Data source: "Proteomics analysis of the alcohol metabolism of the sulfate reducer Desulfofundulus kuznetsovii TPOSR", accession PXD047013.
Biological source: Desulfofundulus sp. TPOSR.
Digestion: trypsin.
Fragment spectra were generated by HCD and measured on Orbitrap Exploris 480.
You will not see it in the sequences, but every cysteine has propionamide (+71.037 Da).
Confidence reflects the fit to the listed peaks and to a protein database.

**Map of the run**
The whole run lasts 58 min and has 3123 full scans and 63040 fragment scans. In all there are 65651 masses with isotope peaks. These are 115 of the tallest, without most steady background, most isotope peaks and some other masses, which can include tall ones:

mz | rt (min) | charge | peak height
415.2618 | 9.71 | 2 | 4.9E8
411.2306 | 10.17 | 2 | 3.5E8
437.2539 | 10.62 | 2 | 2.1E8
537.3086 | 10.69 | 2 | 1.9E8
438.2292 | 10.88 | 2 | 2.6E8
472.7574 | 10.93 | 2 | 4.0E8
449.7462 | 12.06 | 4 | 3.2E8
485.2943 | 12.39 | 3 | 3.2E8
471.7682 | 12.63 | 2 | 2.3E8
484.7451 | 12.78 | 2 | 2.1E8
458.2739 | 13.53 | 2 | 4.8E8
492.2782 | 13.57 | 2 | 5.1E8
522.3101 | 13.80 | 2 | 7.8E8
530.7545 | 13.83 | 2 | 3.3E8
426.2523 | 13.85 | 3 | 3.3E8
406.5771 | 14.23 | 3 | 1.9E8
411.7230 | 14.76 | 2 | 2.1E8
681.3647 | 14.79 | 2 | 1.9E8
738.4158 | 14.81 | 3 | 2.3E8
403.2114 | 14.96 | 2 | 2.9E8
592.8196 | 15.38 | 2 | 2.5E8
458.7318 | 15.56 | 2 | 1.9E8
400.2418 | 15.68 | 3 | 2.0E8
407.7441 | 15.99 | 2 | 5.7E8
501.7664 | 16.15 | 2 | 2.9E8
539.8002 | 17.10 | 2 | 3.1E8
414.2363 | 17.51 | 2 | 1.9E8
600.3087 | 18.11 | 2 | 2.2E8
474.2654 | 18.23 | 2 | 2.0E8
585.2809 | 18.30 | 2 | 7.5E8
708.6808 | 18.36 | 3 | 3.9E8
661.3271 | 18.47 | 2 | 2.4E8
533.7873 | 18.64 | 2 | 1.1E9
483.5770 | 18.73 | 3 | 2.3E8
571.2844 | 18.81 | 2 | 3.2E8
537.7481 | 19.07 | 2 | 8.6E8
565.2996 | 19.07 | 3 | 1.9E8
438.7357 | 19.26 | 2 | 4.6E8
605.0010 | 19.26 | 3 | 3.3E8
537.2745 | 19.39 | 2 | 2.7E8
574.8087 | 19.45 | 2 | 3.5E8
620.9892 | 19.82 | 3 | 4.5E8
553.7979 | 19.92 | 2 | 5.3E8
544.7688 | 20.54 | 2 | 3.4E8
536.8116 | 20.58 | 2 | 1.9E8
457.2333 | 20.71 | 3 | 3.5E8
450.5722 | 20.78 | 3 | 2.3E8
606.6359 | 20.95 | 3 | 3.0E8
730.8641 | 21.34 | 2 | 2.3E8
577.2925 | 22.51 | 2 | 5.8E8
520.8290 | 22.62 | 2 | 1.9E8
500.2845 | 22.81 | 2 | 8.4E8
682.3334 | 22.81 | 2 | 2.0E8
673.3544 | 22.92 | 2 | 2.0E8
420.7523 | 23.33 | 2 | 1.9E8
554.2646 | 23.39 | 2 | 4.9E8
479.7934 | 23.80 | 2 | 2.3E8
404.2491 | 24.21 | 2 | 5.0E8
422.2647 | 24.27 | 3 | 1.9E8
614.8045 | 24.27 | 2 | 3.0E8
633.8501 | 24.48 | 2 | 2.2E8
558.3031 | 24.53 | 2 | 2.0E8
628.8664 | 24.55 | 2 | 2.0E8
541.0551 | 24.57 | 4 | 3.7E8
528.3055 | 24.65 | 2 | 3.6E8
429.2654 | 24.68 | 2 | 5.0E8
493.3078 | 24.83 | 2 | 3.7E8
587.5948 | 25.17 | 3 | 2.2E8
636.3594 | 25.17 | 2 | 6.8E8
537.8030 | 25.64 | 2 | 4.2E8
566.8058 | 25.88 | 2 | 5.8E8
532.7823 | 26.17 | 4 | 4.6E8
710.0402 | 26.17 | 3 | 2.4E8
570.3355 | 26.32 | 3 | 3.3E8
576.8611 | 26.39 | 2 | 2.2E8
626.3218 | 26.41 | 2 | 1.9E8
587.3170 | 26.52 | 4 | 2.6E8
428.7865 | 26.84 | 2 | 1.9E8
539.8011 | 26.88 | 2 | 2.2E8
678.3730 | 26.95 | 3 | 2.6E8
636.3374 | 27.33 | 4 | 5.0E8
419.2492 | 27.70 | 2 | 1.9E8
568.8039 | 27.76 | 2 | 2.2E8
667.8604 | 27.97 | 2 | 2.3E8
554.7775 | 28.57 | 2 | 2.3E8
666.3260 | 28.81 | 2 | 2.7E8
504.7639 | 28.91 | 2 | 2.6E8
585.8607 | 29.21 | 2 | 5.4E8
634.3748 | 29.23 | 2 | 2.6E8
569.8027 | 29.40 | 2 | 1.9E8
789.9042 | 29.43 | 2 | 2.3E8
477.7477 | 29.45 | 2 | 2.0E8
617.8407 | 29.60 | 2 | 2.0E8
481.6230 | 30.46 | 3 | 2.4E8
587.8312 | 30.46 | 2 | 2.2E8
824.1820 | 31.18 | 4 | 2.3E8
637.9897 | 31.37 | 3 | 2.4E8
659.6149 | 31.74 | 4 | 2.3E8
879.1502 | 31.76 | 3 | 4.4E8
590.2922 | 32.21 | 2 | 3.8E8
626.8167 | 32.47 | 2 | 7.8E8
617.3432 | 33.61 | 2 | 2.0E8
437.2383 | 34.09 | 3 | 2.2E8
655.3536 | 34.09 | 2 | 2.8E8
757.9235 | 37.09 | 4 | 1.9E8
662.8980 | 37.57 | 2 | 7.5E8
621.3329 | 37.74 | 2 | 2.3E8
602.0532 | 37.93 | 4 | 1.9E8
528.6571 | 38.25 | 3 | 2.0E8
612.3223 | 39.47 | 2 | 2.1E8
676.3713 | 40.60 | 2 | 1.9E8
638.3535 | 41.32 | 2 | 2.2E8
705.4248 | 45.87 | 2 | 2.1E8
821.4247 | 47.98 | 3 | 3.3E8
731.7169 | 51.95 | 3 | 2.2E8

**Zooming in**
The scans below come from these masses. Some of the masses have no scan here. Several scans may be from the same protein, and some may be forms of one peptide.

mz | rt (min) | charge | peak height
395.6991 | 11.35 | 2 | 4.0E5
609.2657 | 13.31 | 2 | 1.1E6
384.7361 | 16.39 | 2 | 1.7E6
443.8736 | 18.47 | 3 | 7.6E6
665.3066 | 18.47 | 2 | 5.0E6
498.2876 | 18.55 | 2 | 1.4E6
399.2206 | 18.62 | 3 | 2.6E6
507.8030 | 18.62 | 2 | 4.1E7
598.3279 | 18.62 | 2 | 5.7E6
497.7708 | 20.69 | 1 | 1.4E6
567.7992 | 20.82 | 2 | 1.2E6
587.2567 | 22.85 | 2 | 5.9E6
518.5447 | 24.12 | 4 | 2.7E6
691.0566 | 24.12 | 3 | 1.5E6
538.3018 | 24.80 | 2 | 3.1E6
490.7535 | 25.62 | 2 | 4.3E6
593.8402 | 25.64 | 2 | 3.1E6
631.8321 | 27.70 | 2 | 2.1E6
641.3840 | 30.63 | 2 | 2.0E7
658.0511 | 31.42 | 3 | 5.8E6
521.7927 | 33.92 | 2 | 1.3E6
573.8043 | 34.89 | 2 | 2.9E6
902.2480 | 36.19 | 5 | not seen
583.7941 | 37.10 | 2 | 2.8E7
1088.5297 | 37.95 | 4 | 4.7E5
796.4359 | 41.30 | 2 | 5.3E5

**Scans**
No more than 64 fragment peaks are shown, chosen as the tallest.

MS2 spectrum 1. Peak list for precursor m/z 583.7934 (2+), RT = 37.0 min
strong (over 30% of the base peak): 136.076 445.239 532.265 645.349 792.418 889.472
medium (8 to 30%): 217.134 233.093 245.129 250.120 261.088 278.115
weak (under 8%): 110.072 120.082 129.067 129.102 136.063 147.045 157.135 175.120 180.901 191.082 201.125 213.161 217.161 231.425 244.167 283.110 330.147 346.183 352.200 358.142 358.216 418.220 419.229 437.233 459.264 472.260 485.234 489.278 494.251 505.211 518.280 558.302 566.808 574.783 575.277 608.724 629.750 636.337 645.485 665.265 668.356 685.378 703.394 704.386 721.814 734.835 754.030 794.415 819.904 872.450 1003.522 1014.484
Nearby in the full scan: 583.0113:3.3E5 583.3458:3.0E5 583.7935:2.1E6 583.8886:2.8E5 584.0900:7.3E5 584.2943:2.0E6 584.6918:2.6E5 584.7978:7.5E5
Assignments: 418.220: y3 | 532.265: y4 | 645.349: y5 | 792.418: y6 | 889.472: y7 | 445.239: y7^2 | 1003.522: y8 | 278.115: b2 | 872.450: y7-17 | 261.088: b2-17 | 358.142: b3-17 | 505.211: b4-17 | 250.120: a2 | 574.783: precursor-18^2 | 575.277: precursor-17^2 | 217.134: PF-28 internal | 245.129: PF internal | 358.216: PFL internal | 472.260: NPFL internal | 685.378: PFLNGR internal | 120.082: F immonium | 136.076: Y immonium
Call: YNPFLNGRW, very high, 99%

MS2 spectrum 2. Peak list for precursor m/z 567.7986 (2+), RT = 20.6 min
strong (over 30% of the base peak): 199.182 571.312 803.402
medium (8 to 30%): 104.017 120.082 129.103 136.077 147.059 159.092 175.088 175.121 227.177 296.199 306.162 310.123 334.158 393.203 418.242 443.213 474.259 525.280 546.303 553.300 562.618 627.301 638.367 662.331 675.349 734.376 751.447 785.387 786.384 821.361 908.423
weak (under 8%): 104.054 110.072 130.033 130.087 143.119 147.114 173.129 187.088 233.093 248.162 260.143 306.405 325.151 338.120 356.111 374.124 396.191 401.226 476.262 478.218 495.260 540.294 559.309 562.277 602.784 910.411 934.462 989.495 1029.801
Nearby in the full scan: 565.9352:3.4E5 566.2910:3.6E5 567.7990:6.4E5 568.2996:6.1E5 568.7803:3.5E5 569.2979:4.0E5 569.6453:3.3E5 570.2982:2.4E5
Assignments: 147.114: y1 | 248.162: y2 | 474.259: y4 | 571.312: y5 | 734.376: y6 | 908.423: y7 | 227.177: b2 | 401.226: b3 | 129.103: y1-18 | 130.087: y1-17 | 553.300: y5-18 | 199.182: a2 | 136.077: Y immonium
Call: LLCYPPETK, very high, 99%

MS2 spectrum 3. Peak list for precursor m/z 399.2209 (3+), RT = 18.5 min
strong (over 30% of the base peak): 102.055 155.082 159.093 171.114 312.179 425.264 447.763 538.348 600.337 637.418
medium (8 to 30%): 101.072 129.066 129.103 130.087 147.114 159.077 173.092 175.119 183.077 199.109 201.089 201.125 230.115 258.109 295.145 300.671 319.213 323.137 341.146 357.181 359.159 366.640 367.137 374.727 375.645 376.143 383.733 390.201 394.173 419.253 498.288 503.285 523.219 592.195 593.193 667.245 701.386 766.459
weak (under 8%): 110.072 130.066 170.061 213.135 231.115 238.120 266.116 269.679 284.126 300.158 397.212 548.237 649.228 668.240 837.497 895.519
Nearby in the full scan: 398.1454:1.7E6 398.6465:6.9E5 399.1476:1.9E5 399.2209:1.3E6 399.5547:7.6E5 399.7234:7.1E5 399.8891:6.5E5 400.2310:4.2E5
Assignments: 175.119: y1 | 312.179: y2 | 425.264: y3 | 213.135: y3^2 | 538.348: y4 | 269.679: y4^2 | 637.418: y5 | 319.213: y5^2 | 766.459: y6 | 383.733: y6^2 | 837.497: y7 | 419.253: y7^2 | 447.763: y8^2 | 498.288: y9^2 | 201.089: b2 | 359.159: b4 | 374.727: y6-18^2 | 183.077: b2-18 | 284.126: b3-18 | 341.146: b4-18 | 102.055: a1 | 173.092: a2 | 101.072: GA-28 internal | 129.066: GA internal | 159.077: TG internal | 230.115: ATG internal | 258.109: GAE internal | 300.158: AEV internal | 357.181: GAEV internal | 110.072: H immonium
Call: EATGAEVLIHR, very high, 99%

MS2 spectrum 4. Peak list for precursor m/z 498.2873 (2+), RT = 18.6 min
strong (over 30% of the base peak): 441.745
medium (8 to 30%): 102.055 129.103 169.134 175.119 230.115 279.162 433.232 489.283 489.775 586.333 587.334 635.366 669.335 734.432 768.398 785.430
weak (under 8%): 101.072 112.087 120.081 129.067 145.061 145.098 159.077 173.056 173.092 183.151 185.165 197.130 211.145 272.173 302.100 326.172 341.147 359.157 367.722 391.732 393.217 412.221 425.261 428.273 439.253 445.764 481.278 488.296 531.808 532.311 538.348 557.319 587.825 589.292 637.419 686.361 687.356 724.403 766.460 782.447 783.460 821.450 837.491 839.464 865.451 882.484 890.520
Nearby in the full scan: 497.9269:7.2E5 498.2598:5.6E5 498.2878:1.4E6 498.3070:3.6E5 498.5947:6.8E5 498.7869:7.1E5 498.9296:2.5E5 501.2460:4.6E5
Against scan 3, the neutral mass is about 200.08 Da lighter. Recurring here: scan 3's y1, y3, y4, y5, y6 and y7. Shifted by that mass: scan 3's b4 to 159.077 (b2 here).
Assignments: 175.119: y1 | 425.261: y3 | 538.348: y4 | 637.419: y5 | 766.460: y6 | 837.491: y7 | 159.077: b2 | 230.115: b3 | 359.157: b4 | 821.450: b8 | 439.253: y8-17^2 | 341.147: b4-18 | 489.283: precursor-18^2 | 489.775: precursor-17^2 | 102.055: E immonium | 112.087: R-17 immonium
Call: TGAEVLIHR, very high, 99%

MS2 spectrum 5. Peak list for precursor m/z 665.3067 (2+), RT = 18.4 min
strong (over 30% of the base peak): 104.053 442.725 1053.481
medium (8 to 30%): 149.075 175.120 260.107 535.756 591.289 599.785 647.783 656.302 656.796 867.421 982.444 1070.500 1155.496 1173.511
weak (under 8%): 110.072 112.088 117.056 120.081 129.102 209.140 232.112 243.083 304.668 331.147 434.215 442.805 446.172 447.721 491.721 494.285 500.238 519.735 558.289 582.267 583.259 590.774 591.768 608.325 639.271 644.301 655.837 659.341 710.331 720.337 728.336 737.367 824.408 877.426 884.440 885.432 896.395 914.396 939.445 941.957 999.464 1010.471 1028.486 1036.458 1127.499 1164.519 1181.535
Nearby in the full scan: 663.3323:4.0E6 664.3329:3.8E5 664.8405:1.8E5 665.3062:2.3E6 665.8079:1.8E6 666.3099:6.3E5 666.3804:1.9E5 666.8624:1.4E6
Assignments: 175.120: y1 | 494.285: y3 | 608.325: y4 | 737.367: y5 | 884.440: y6 | 442.725: y6^2 | 999.464: y7 | 500.238: y7^2 | 1070.500: y8 | 535.756: y8^2 | 599.785: y9^2 | 260.107: b2 | 331.147: b3 | 446.172: b4 | 1155.496: b9 | 720.337: y5-17 | 867.421: y6-17 | 434.215: y6-17^2 | 982.444: y7-17 | 491.721: y7-17^2 | 1053.481: y8-17 | 1181.535: y9-17 | 590.774: y9-18^2 | 243.083: b2-17 | 232.112: a2 | 1127.499: a9 | 656.302: precursor-18^2 | 656.796: precursor-17^2 | 104.053: M immonium | 112.088: R-17 immonium | 120.081: F immonium
Call: MQADFENYRR, very high, 99%

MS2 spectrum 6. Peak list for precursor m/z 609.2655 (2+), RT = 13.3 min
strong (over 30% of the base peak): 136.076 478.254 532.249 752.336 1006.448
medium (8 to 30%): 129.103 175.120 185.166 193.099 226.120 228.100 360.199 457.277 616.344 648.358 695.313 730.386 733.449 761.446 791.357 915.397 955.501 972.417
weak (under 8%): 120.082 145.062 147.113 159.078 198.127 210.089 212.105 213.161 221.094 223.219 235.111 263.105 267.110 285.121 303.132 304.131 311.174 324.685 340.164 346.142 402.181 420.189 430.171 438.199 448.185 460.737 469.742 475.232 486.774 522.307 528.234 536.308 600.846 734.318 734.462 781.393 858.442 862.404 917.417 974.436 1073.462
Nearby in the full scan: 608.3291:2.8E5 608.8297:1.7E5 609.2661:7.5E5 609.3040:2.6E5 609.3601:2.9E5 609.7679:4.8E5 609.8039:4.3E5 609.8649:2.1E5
Assignments: 175.120: y1 | 360.199: y3 | 475.232: y4 | 532.249: y5 | 695.313: y6 | 752.336: y7 | 915.397: y8 | 972.417: y9 | 1073.462: y10 | 145.062: b2 | 303.132: b4 | 734.318: y7-18 | 528.234: y10-18^2 | 228.100: b3-18 | 285.121: b4-18 | 448.185: b5-18 | 159.078: TG internal | 193.099: GY-28 internal | 221.094: GY internal | 136.076: Y immonium
Call: GSTGYGYGDQGR, very high, 99%
Probable second peptide in the scan: FDPQNPTKDR [z=2] - 263.105: b2 | 616.344: y5 | 730.386: y6 | 858.442: y7 | 955.501: y8

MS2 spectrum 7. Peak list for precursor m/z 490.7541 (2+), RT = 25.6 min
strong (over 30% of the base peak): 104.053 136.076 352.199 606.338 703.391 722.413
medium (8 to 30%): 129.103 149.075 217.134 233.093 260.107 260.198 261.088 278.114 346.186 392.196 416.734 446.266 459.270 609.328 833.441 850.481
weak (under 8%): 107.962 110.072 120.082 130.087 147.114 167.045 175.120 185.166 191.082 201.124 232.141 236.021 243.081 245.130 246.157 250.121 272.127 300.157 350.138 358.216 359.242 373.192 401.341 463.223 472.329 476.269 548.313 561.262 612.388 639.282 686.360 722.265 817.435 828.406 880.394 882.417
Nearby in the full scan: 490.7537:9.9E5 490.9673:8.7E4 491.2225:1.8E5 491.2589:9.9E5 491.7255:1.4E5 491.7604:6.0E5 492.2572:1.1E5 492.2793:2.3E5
Compared with scan 1, the neutral mass is about 186.08 Da lighter. The peaks in common include scan 1's b2. Moved by the same mass: scan 1's y3 to 232.141 (y2 here), y4 to 346.186 (y3 here), y5 to 459.270 (y4 here), y6 to 606.338 (y5 here), y7 to 703.391 (y6 here).
Assignments: 175.120: y1 | 232.141: y2 | 346.186: y3 | 459.270: y4 | 606.338: y5 | 703.391: y6 | 352.199: y6^2 | 817.435: y7 | 278.114: b2 | 686.360: y6-17 | 260.107: b2-18 | 261.088: b2-17 | 250.121: a2 | 217.134: PF-28 internal | 245.130: PF internal | 358.216: PFL internal | 120.082: F immonium | 136.076: Y immonium
Call: YNPFLNGR, very high, 99%

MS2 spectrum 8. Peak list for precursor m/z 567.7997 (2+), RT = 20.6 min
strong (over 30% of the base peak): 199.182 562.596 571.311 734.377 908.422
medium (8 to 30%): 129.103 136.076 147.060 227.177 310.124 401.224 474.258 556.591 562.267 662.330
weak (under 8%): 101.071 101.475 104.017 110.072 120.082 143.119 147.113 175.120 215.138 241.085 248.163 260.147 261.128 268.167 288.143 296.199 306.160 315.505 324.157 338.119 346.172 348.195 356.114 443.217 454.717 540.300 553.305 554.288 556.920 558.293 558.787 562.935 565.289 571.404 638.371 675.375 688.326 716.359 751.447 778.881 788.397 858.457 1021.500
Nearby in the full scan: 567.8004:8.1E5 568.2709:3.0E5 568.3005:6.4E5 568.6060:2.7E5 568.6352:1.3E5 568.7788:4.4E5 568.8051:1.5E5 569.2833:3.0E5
The same precursor as scan 2 and at about the same time. Recurring here: scan 2's b2, b3, y1, y2, y4, y5, y6 and y7.
Assignments: 147.113: y1 | 248.163: y2 | 474.258: y4 | 571.311: y5 | 734.377: y6 | 908.422: y7 | 454.717: y7^2 | 1021.500: y8 | 227.177: b2 | 401.224: b3 | 129.103: y1-18 | 553.305: y5-18 | 554.288: y5-17 | 716.359: y6-18 | 199.182: a2 | 310.124: CY-28 internal | 324.157: PPE internal | 338.119: CY internal | 136.076: Y immonium
Call: LLCYPPETK, very high, 99%

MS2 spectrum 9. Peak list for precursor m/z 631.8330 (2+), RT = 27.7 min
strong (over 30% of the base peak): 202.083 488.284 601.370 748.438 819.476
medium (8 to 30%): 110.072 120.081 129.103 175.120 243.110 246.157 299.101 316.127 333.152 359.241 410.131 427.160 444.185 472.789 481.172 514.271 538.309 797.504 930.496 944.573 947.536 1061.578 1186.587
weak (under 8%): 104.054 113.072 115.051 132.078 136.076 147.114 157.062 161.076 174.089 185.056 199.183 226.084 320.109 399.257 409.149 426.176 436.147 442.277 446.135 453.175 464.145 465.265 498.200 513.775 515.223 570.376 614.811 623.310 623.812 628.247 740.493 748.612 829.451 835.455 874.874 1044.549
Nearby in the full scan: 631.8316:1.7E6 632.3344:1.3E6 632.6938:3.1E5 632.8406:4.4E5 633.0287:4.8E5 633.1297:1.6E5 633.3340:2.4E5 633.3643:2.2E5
Assignments: 175.120: y1 | 246.157: y2 | 359.241: y3 | 488.284: y4 | 601.370: y5 | 748.438: y6 | 819.476: y7 | 947.536: y8 | 1061.578: y9 | 202.083: b2 | 316.127: b3 | 444.185: b4 | 515.223: b5 | 465.265: y8-18^2 | 1044.549: y9-17 | 185.056: b2-17 | 299.101: b3-17 | 426.176: b4-18 | 427.160: b4-17 | 498.200: b5-17 | 174.089: a2 | 243.110: NQ internal | 120.081: F immonium
Call: SNNQAFIELAR, very high, 99%

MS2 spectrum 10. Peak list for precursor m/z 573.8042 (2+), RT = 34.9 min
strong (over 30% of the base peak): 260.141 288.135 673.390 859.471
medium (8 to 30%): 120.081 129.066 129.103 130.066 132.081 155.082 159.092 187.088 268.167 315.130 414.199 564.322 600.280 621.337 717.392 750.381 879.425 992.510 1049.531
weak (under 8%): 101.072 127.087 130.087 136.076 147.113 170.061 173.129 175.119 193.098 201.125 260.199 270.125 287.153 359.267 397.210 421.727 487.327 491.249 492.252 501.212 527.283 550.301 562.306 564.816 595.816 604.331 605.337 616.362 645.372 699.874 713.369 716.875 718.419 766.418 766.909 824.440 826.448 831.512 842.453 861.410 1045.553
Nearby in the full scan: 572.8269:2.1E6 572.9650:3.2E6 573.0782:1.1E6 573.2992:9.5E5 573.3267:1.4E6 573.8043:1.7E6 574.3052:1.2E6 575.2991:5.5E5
Assignments: 147.113: y1 | 260.199: y2 | 359.267: y3 | 487.327: y4 | 673.390: y6 | 859.471: y7 | 1045.553: y8 | 288.135: b2 | 129.103: y1-18 | 130.087: y1-17 | 842.453: y7-17 | 421.727: y7-17^2 | 270.125: b2-18 | 260.141: a2 | 315.130: GEQ internal | 414.199: GEQV internal | 501.212: WGEQ internal | 101.072: Q immonium | 159.092: W immonium
Call: TWWGEQVLK, very high, 99%

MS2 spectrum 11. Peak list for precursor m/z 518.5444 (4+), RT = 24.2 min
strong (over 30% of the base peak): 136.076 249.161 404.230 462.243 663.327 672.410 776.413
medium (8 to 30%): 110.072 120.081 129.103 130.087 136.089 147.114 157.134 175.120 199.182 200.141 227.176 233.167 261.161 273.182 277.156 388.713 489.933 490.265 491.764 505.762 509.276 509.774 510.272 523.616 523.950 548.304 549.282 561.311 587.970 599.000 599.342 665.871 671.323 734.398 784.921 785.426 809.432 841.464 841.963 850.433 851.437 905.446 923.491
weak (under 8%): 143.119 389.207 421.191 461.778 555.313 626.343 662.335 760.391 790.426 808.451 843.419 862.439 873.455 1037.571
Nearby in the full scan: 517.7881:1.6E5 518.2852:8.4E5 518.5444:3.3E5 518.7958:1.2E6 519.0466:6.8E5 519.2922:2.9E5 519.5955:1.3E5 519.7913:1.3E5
Assignments: 147.114: y1 | 672.410: y7 | 461.778: y9^2 | 1037.571: y10 | 665.871: y13^2 | 734.398: y14^2 | 489.933: y14^3 | 784.921: y15^2 | 523.616: y15^3 | 841.464: y16^2 | 561.311: y16^3 | 599.000: y17^3 | 277.156: b2 | 129.103: y1-18 | 130.087: y1-17 | 776.413: y15-17^2 | 249.161: a2 | 199.182: II-28 internal | 227.176: II internal | 110.072: H immonium | 136.076: Y immonium | 490.265: y14^3 isotope | 523.950: y15^3 isotope | 785.426: y15^2 isotope | 841.963: y16^2 isotope
Call: YIILTHGHVDHIGALGQVK, very high, 99%

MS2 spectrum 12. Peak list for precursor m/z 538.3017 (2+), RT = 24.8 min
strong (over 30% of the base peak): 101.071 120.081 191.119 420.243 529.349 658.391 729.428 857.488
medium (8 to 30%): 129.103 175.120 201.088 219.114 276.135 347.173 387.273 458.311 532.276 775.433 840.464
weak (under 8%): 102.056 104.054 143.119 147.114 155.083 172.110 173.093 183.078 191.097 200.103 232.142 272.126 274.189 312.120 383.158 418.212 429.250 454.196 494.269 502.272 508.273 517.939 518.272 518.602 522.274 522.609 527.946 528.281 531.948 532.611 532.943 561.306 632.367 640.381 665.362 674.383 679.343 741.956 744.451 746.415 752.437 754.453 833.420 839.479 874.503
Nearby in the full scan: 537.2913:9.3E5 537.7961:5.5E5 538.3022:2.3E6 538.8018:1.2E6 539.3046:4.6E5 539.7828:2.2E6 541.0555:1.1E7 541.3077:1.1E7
Assignments: 175.120: y1 | 274.189: y2 | 387.273: y3 | 458.311: y4 | 529.349: y5 | 658.391: y6 | 729.428: y7 | 857.488: y8 | 429.250: y8^2 | 219.114: b2 | 347.173: b3 | 418.212: b4 | 640.381: y6-18 | 839.479: y8-18 | 840.464: y8-17 | 420.243: y8-18^2 | 494.269: y9-17^2 | 191.119: a2 | 172.110: QA-28 internal | 200.103: QA internal | 272.126: AEA internal | 276.135: FQ internal | 101.071: Q immonium | 102.056: E immonium | 120.081: F immonium
Call: AFQAEAALVR, very high, 99%
Probable second peptide in the scan: AEVTLTIDGR [z=2] - 201.088: b2 | 232.142: y2 | 561.306: y5 | 674.383: y6 | 775.433: y7 | 874.503: y8

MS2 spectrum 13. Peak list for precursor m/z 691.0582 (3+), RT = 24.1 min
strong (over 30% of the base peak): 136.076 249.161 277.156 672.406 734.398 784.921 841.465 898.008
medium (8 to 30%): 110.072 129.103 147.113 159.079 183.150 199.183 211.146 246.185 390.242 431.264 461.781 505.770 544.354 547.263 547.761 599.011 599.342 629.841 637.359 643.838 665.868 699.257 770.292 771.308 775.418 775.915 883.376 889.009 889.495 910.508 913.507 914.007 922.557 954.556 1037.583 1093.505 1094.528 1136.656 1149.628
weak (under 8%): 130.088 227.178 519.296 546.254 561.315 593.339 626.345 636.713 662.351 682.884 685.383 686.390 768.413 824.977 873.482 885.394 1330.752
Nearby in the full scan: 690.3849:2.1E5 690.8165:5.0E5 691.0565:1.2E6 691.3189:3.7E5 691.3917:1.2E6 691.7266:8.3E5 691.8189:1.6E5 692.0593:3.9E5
The same neutral mass as scan 11, at another charge and at about the same time. The peaks in common include scan 11's y9^2, y10, y13^2, y14^2, y15^2, y16^2, y16^3 and y17^3.
Assignments: 147.113: y1 | 246.185: y2 | 431.264: y4 | 544.354: y5 | 672.406: y7 | 922.557: y9 | 461.781: y9^2 | 1037.583: y10 | 519.296: y10^2 | 1136.656: y11 | 637.359: y12^2 | 1330.752: y13 | 665.868: y13^2 | 734.398: y14^2 | 784.921: y15^2 | 841.465: y16^2 | 561.315: y16^3 | 898.008: y17^2 | 599.011: y17^3 | 954.556: y18^2 | 277.156: b2 | 390.242: b3 | 1149.628: b10 | 643.838: b11^2 | 913.507: b17^2 | 129.103: y1-18 | 130.088: y1-17 | 775.915: y15-18^2 | 889.009: y17-18^2 | 889.495: y17-17^2 | 249.161: a2 | 685.383: precursor-17^3 | 199.183: II-28 internal | 227.178: II internal | 110.072: H immonium | 136.076: Y immonium | 599.342: y17^3 isotope | 914.007: b17^2 isotope
Call: YIILTHGHVDHIGALGQVK, very high, 99%

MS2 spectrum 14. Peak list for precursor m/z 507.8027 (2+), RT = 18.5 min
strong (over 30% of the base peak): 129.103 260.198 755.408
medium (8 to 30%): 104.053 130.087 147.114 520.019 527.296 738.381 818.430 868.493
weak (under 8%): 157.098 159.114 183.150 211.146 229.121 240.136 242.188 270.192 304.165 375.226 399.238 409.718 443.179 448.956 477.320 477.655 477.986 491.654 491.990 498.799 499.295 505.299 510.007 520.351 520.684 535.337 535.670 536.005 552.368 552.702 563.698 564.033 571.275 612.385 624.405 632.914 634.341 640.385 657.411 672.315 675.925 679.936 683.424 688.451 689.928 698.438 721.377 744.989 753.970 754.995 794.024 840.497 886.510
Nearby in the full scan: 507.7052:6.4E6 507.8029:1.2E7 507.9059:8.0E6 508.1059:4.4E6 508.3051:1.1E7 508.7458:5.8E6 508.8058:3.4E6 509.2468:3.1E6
Assignments: 147.114: y1 | 260.198: y2 | 375.226: y3 | 270.192: b2 | 399.238: b3 | 527.296: b4 | 640.385: b5 | 755.408: b6 | 868.493: b7 | 129.103: y1-18 | 130.087: y1-17 | 242.188: y2-18 | 738.381: b6-17 | 612.385: a5 | 840.497: a7 | 498.799: precursor-18^2 | 499.295: precursor-17^2 | 229.121: LD internal
Call: RLEQLDLK, very high, 99%
Probable second peptide in the scan: MKIRPLGERVVVKPLPSEEKTK [z=5] - 505.299: y4 | 634.341: y5 | 721.377: y6 | 818.430: y7

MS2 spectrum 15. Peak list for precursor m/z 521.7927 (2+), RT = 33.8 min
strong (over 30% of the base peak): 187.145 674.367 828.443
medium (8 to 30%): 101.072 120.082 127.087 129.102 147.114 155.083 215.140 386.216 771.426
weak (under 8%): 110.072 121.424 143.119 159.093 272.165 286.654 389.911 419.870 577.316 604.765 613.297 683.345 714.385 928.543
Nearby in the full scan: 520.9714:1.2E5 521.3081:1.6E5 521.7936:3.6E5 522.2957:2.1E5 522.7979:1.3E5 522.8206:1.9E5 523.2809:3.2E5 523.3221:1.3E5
Assignments: 147.114: y1 | 577.316: y4 | 674.367: y5 | 771.426: y6 | 386.216: y6^2 | 828.443: y7 | 215.140: b2 | 272.165: b3 | 129.102: y1-18 | 187.145: a2 | 127.087: GP-28 internal | 155.083: GP internal | 120.082: F immonium | 159.093: W immonium
Call: TLGPPPFWK, very high, 99%

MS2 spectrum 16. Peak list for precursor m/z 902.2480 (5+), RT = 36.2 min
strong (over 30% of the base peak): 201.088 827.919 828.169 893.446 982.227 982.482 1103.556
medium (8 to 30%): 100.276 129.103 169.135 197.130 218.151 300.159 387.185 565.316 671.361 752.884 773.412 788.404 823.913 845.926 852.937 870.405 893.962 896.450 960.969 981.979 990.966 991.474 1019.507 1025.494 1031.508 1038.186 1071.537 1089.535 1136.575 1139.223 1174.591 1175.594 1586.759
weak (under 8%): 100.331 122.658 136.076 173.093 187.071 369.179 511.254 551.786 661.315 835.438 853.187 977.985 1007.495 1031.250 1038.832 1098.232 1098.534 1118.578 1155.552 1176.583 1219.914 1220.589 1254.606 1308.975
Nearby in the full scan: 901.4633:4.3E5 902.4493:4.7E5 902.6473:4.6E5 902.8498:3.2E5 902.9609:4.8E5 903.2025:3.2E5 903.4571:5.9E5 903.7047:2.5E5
Assignments: 565.316: y9^2 | 671.361: y11^2 | 752.884: y12^2 | 788.404: y13^2 | 845.926: y14^2 | 896.450: y15^2 | 960.969: y16^2 | 1025.494: y17^2 | 1089.535: y18^2 | 1219.914: y31^3 | 1308.975: y34^3 | 187.071: b2 | 300.159: b3 | 387.185: b4 | 369.179: b4-18 | 1220.589: b23-18^2 | 511.254: PAVNE internal | 136.076: Y immonium
Call: EGLSPVPAVNEPFDPAKHEAIMQEETDAYPDNTVIEELRR, high, 90%

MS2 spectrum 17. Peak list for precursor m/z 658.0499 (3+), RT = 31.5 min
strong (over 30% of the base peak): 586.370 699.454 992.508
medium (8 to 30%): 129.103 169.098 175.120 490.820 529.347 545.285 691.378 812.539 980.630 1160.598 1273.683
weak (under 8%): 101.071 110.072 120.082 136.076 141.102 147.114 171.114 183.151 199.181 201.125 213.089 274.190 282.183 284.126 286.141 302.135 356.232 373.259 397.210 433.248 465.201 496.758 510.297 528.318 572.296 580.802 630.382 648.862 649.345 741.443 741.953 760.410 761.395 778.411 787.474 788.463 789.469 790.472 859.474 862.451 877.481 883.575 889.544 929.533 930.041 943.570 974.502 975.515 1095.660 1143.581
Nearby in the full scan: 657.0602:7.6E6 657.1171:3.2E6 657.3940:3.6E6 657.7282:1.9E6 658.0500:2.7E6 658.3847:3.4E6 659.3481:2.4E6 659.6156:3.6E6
Assignments: 175.120: y1 | 274.190: y2 | 373.259: y3 | 529.347: y5 | 586.370: y6 | 699.454: y7 | 812.539: y8 | 883.575: y9 | 980.630: y10 | 490.820: y10^2 | 1095.660: y11 | 356.232: b3 | 528.318: b5 | 691.378: b6 | 778.411: b7 | 877.481: b8 | 992.508: b9 | 496.758: b9^2 | 545.285: b10^2 | 1160.598: b11 | 580.802: b11^2 | 1273.683: b12 | 760.410: b7-18 | 859.474: b8-18 | 974.502: b9-18 | 1143.581: b11-17 | 572.296: b11-17^2 | 141.102: PA-28 internal | 169.098: PA internal | 171.114: IG internal | 213.089: DP internal | 282.183: PAL internal | 284.126: DPA internal | 302.135: SVD internal | 397.210: DPAL internal | 465.201: YSVD internal | 101.071: Q immonium | 136.076: Y immonium
Call: KVQTAYSVDPALIGGVVVR, very high, 99%

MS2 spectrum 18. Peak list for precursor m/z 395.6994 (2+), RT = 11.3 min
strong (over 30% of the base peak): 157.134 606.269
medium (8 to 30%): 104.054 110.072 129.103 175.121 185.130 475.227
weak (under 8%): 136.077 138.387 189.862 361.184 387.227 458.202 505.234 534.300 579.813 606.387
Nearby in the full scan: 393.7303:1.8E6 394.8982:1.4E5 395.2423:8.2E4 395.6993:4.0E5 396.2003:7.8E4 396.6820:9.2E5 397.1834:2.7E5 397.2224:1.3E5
Assignments: 175.121: y1 | 361.184: y3 | 475.227: y4 | 606.269: y5 | 185.130: b2 | 458.202: y4-17 | 157.134: a2 | 104.054: M immonium
Call: AIMNGER, high, 95%

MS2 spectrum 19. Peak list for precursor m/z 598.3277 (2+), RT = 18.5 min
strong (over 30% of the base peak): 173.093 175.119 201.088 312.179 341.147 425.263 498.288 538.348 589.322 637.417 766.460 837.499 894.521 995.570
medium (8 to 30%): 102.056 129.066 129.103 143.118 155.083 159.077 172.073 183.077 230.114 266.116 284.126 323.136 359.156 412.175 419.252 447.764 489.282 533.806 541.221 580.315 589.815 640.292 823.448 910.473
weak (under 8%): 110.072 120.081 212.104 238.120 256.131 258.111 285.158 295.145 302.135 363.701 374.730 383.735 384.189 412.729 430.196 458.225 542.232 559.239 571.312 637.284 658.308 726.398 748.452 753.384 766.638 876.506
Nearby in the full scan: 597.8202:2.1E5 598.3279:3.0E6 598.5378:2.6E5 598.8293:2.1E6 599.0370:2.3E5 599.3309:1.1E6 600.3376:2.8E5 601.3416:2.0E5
The same neutral mass as scan 3, at another charge and at about the same time. The peaks in common include scan 3's y4, y5, y6, y6^2, y7, y7^2, y8^2 and y9^2.
Assignments: 175.119: y1 | 312.179: y2 | 425.263: y3 | 538.348: y4 | 637.417: y5 | 766.460: y6 | 383.735: y6^2 | 837.499: y7 | 419.252: y7^2 | 894.521: y8 | 447.764: y8^2 | 995.570: y9 | 498.288: y9^2 | 533.806: y10^2 | 201.088: b2 | 302.135: b3 | 359.156: b4 | 430.196: b5 | 559.239: b6 | 658.308: b7 | 748.452: y6-18 | 374.730: y6-18^2 | 876.506: y8-18 | 489.282: y9-18^2 | 183.077: b2-18 | 284.126: b3-18 | 341.147: b4-18 | 640.292: b7-18 | 753.384: b8-18 | 102.056: a1 | 173.093: a2 | 589.322: precursor-18^2 | 589.815: precursor-17^2 | 129.066: GA internal | 159.077: TG internal | 212.104: ATG-18 internal | 230.114: ATG internal | 258.111: GAE internal | 110.072: H immonium
Call: EATGAEVLIHR, very high, 99%

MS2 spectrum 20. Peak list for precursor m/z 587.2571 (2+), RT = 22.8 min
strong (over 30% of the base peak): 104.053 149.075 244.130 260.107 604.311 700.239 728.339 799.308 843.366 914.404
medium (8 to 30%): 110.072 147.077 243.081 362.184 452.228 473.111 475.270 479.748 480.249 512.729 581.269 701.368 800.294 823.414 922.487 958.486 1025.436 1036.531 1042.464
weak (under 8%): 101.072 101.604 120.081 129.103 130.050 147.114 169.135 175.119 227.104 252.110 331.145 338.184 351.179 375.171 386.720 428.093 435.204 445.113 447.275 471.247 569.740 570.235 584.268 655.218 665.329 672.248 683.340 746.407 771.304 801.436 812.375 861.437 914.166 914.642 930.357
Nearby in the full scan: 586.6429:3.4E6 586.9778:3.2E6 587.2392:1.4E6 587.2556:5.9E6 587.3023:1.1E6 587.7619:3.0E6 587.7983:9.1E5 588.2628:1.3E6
Against scan 5, the neutral mass is about 156.10 Da lighter. Shared peaks include that scan's b2, b3 and y1. Shifted by that mass: scan 5's y3 to 338.184 (y2 here), y4 to 452.228 (y3 here), y5 to 581.269 (y4 here), y6 to 728.339 (y5 here), y7 to 843.366 (y6 here).
Assignments: 175.119: y1 | 338.184: y2 | 452.228: y3 | 581.269: y4 | 728.339: y5 | 843.366: y6 | 914.404: y7 | 1042.464: y8 | 260.107: b2 | 331.145: b3 | 435.204: y3-17 | 1025.436: y8-17 | 512.729: y8-18^2 | 243.081: b2-17 | 101.072: Q immonium | 104.053: M immonium | 120.081: F immonium
Call: MQADFENYR, very high, 99%

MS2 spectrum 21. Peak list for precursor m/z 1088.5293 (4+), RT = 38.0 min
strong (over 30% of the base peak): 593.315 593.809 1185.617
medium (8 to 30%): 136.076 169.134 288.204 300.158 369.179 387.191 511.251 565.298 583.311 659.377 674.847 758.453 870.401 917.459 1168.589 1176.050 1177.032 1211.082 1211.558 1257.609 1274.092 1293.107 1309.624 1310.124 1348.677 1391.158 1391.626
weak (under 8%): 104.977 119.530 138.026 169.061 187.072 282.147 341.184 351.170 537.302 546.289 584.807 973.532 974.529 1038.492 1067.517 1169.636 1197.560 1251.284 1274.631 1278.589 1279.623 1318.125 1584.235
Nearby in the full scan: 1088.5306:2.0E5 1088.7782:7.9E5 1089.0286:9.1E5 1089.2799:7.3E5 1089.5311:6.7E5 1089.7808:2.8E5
Relative to scan 16, the neutral mass is about 156.12 Da lighter. The peaks in common include that scan's b2, b3 and b4. Shifted by that mass, divided by the ion's charge: scan 16's y11^2 to 593.315 (y10^2 here).
Assignments: 288.204: y2 | 546.289: y4 | 659.377: y5 | 758.453: y6 | 973.532: y8 | 1185.617: y10 | 593.315: y10^2 | 1348.677: y11 | 674.847: y11^2 | 187.072: b2 | 300.158: b3 | 387.191: b4 | 583.311: b6 | 1168.589: y10-17 | 584.807: y10-17^2 | 1293.107: y22-18^2 | 169.061: b2-18 | 282.147: b3-18 | 369.179: b4-18 | 565.298: b6-18 | 511.251: PAVNE internal | 136.076: Y immonium | 974.529: y8 isotope
Call: EGLSPVPAVNEPFDPAKHEAIMQEETDAYPDNTVIEELR, high, 90%

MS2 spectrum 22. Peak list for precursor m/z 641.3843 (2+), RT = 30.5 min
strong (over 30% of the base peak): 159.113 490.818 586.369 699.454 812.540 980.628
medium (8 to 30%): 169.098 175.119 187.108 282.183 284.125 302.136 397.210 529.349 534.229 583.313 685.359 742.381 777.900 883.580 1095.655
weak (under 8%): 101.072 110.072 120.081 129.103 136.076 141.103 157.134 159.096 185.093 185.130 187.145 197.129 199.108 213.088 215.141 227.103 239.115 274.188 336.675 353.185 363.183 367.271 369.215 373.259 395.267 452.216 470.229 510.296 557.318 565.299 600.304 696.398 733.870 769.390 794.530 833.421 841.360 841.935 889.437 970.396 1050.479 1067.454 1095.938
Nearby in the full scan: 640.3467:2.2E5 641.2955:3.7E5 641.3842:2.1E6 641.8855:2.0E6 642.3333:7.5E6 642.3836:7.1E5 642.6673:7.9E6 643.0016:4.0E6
Compared with scan 17, this peptide measures about 690.37 Da lighter. Shared peaks include that scan's y5, y6, y7, y8, y9, y10, y10^2 and y11. Moved by the same mass: scan 17's b8 to 187.108 (b2 here), b9 to 302.136 (b3 here), b11 to 470.229 (b5 here), b12 to 583.313 (b6 here).
Assignments: 175.119: y1 | 274.188: y2 | 373.259: y3 | 529.349: y5 | 586.369: y6 | 699.454: y7 | 812.540: y8 | 883.580: y9 | 980.628: y10 | 490.818: y10^2 | 1095.655: y11 | 187.108: b2 | 302.136: b3 | 470.229: b5 | 583.313: b6 | 696.398: b7 | 169.098: b2-18 | 284.125: b3-18 | 452.216: b5-18 | 565.299: b6-18 | 159.113: a2 | 157.134: AL-28 internal | 185.093: DP-28 internal | 185.130: AL internal | 213.088: DP internal | 282.183: PAL internal | 395.267: PALI internal | 397.210: DPAL internal
Call: SVDPALIGGVVVR, very high, 99%

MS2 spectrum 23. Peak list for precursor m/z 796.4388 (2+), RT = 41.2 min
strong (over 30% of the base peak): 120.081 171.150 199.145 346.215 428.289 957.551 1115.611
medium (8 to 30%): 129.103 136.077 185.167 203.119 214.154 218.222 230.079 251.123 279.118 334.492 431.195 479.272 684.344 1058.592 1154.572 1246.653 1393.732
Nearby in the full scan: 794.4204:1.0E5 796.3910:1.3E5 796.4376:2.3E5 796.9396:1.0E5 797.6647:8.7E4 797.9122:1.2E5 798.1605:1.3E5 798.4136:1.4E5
Assignments: 428.289: y4 | 957.551: y9 | 479.272: y9^2 | 1058.592: y10 | 1115.611: y11 | 1246.653: y12 | 1393.732: y13 | 199.145: b2 | 346.215: b3 | 129.103: y1-18 | 171.150: a2 | 251.123: FM-28 internal | 279.118: FM internal | 431.195: PDFA internal | 120.081: F immonium
Call: VVFMGTPDFAVPALK, high, 90%

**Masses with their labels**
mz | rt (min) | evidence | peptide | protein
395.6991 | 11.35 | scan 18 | AIMNGER | fmt
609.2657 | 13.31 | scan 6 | GSTGYGYGDQGR | Cystathionine beta-lyase family protein involved in aluminum resistance (A0A1M6BM43)
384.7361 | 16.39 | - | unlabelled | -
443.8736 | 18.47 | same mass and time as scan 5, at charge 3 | MQADFENYRR | grpE
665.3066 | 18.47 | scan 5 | MQADFENYRR | grpE
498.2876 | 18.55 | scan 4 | TGAEVLIHR | Glyoxylase, beta-lactamase superfamily II (A0A1M6IEQ9)
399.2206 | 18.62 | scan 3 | EATGAEVLIHR | Glyoxylase, beta-lactamase superfamily II (A0A1M6IEQ9)
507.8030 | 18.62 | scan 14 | RLEQLDLK | Glyoxylase, beta-lactamase superfamily II (A0A1M6IEQ9)
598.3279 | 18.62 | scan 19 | EATGAEVLIHR | Glyoxylase, beta-lactamase superfamily II (A0A1M6IEQ9)
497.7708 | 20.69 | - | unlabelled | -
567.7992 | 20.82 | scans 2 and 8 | LLCYPPETK | Glyoxylase, beta-lactamase superfamily II (A0A1M6IEQ9)
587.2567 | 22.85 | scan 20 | MQADFENYR | grpE
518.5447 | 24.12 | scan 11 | YIILTHGHVDHIGALGQVK | Glyoxylase, beta-lactamase superfamily II (A0A1M6IEQ9)
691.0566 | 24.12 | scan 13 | YIILTHGHVDHIGALGQVK | Glyoxylase, beta-lactamase superfamily II (A0A1M6IEQ9)
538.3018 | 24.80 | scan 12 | AFQAEAALVR | Cystathionine beta-lyase family protein involved in aluminum resistance (A0A1M6BM43)
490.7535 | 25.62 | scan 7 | YNPFLNGR | Glyoxylase, beta-lactamase superfamily II (A0A1M6IEQ9)
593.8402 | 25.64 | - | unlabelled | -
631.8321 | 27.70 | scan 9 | SNNQAFIELAR | DNA recombination protein RmuC (A0A1M6IJX5)
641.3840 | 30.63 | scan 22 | SVDPALIGGVVVR | atpH
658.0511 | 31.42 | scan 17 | KVQTAYSVDPALIGGVVVR | atpH
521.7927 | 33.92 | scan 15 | TLGPPPFWK | Uncharacterized conserved protein, contains Zn finger domain (A0A1M6IPR3)
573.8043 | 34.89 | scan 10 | TWWGEQVLK | fmt
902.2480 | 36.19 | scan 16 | EGLSPVPAVNEPFDPAKHEAIMQEETDAYPDNTVIEELRR | grpE
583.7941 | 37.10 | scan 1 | YNPFLNGRW | Glyoxylase, beta-lactamase superfamily II (A0A1M6IEQ9)
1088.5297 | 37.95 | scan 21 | EGLSPVPAVNEPFDPAKHEAIMQEETDAYPDNTVIEELR | grpE
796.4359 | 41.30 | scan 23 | VVFMGTPDFAVPALK | fmt

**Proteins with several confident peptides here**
- Scans 1, 2, 3, 4, 7, 8, 11, 13, 14 and 19: 7 peptides of Glyoxylase, beta-lactamase superfamily II (SAMN02745219_02307, A0A1M6IEQ9, Desulfofundulus thermosubterraneus). These scans cover residues 41-48, 51-80, 176-184 and 201-209 of its 209 residues.
- Scans 5, 16, 20 and 21: 4 peptides of Protein GrpE (grpE, A0A1M6AB82, Desulfofundulus thermosubterraneus). These scans cover residues 85-94 and 154-193 of its 244 residues.
- Scans 6 and 12: 2 peptides of Cystathionine beta-lyase family protein involved in aluminum resistance (SAMN02745219_00443, A0A1M6BM43, Desulfofundulus thermosubterraneus). These scans cover residues 51-62 and 72-81 of its 415 residues.
- Scans 10, 18 and 23: 3 peptides of Methionyl-tRNA formyltransferase (fmt, A0A1M6BPJ3, Desulfofundulus thermosubterraneus). These scans cover residues 3-17, 123-129 and 235-243 of its 318 residues.
- Scans 17 and 22: 2 peptides of ATP synthase subunit delta (atpH, A0A1M6HNW3, Desulfofundulus thermosubterraneus). These scans cover residues 137-155 of its 180 residues.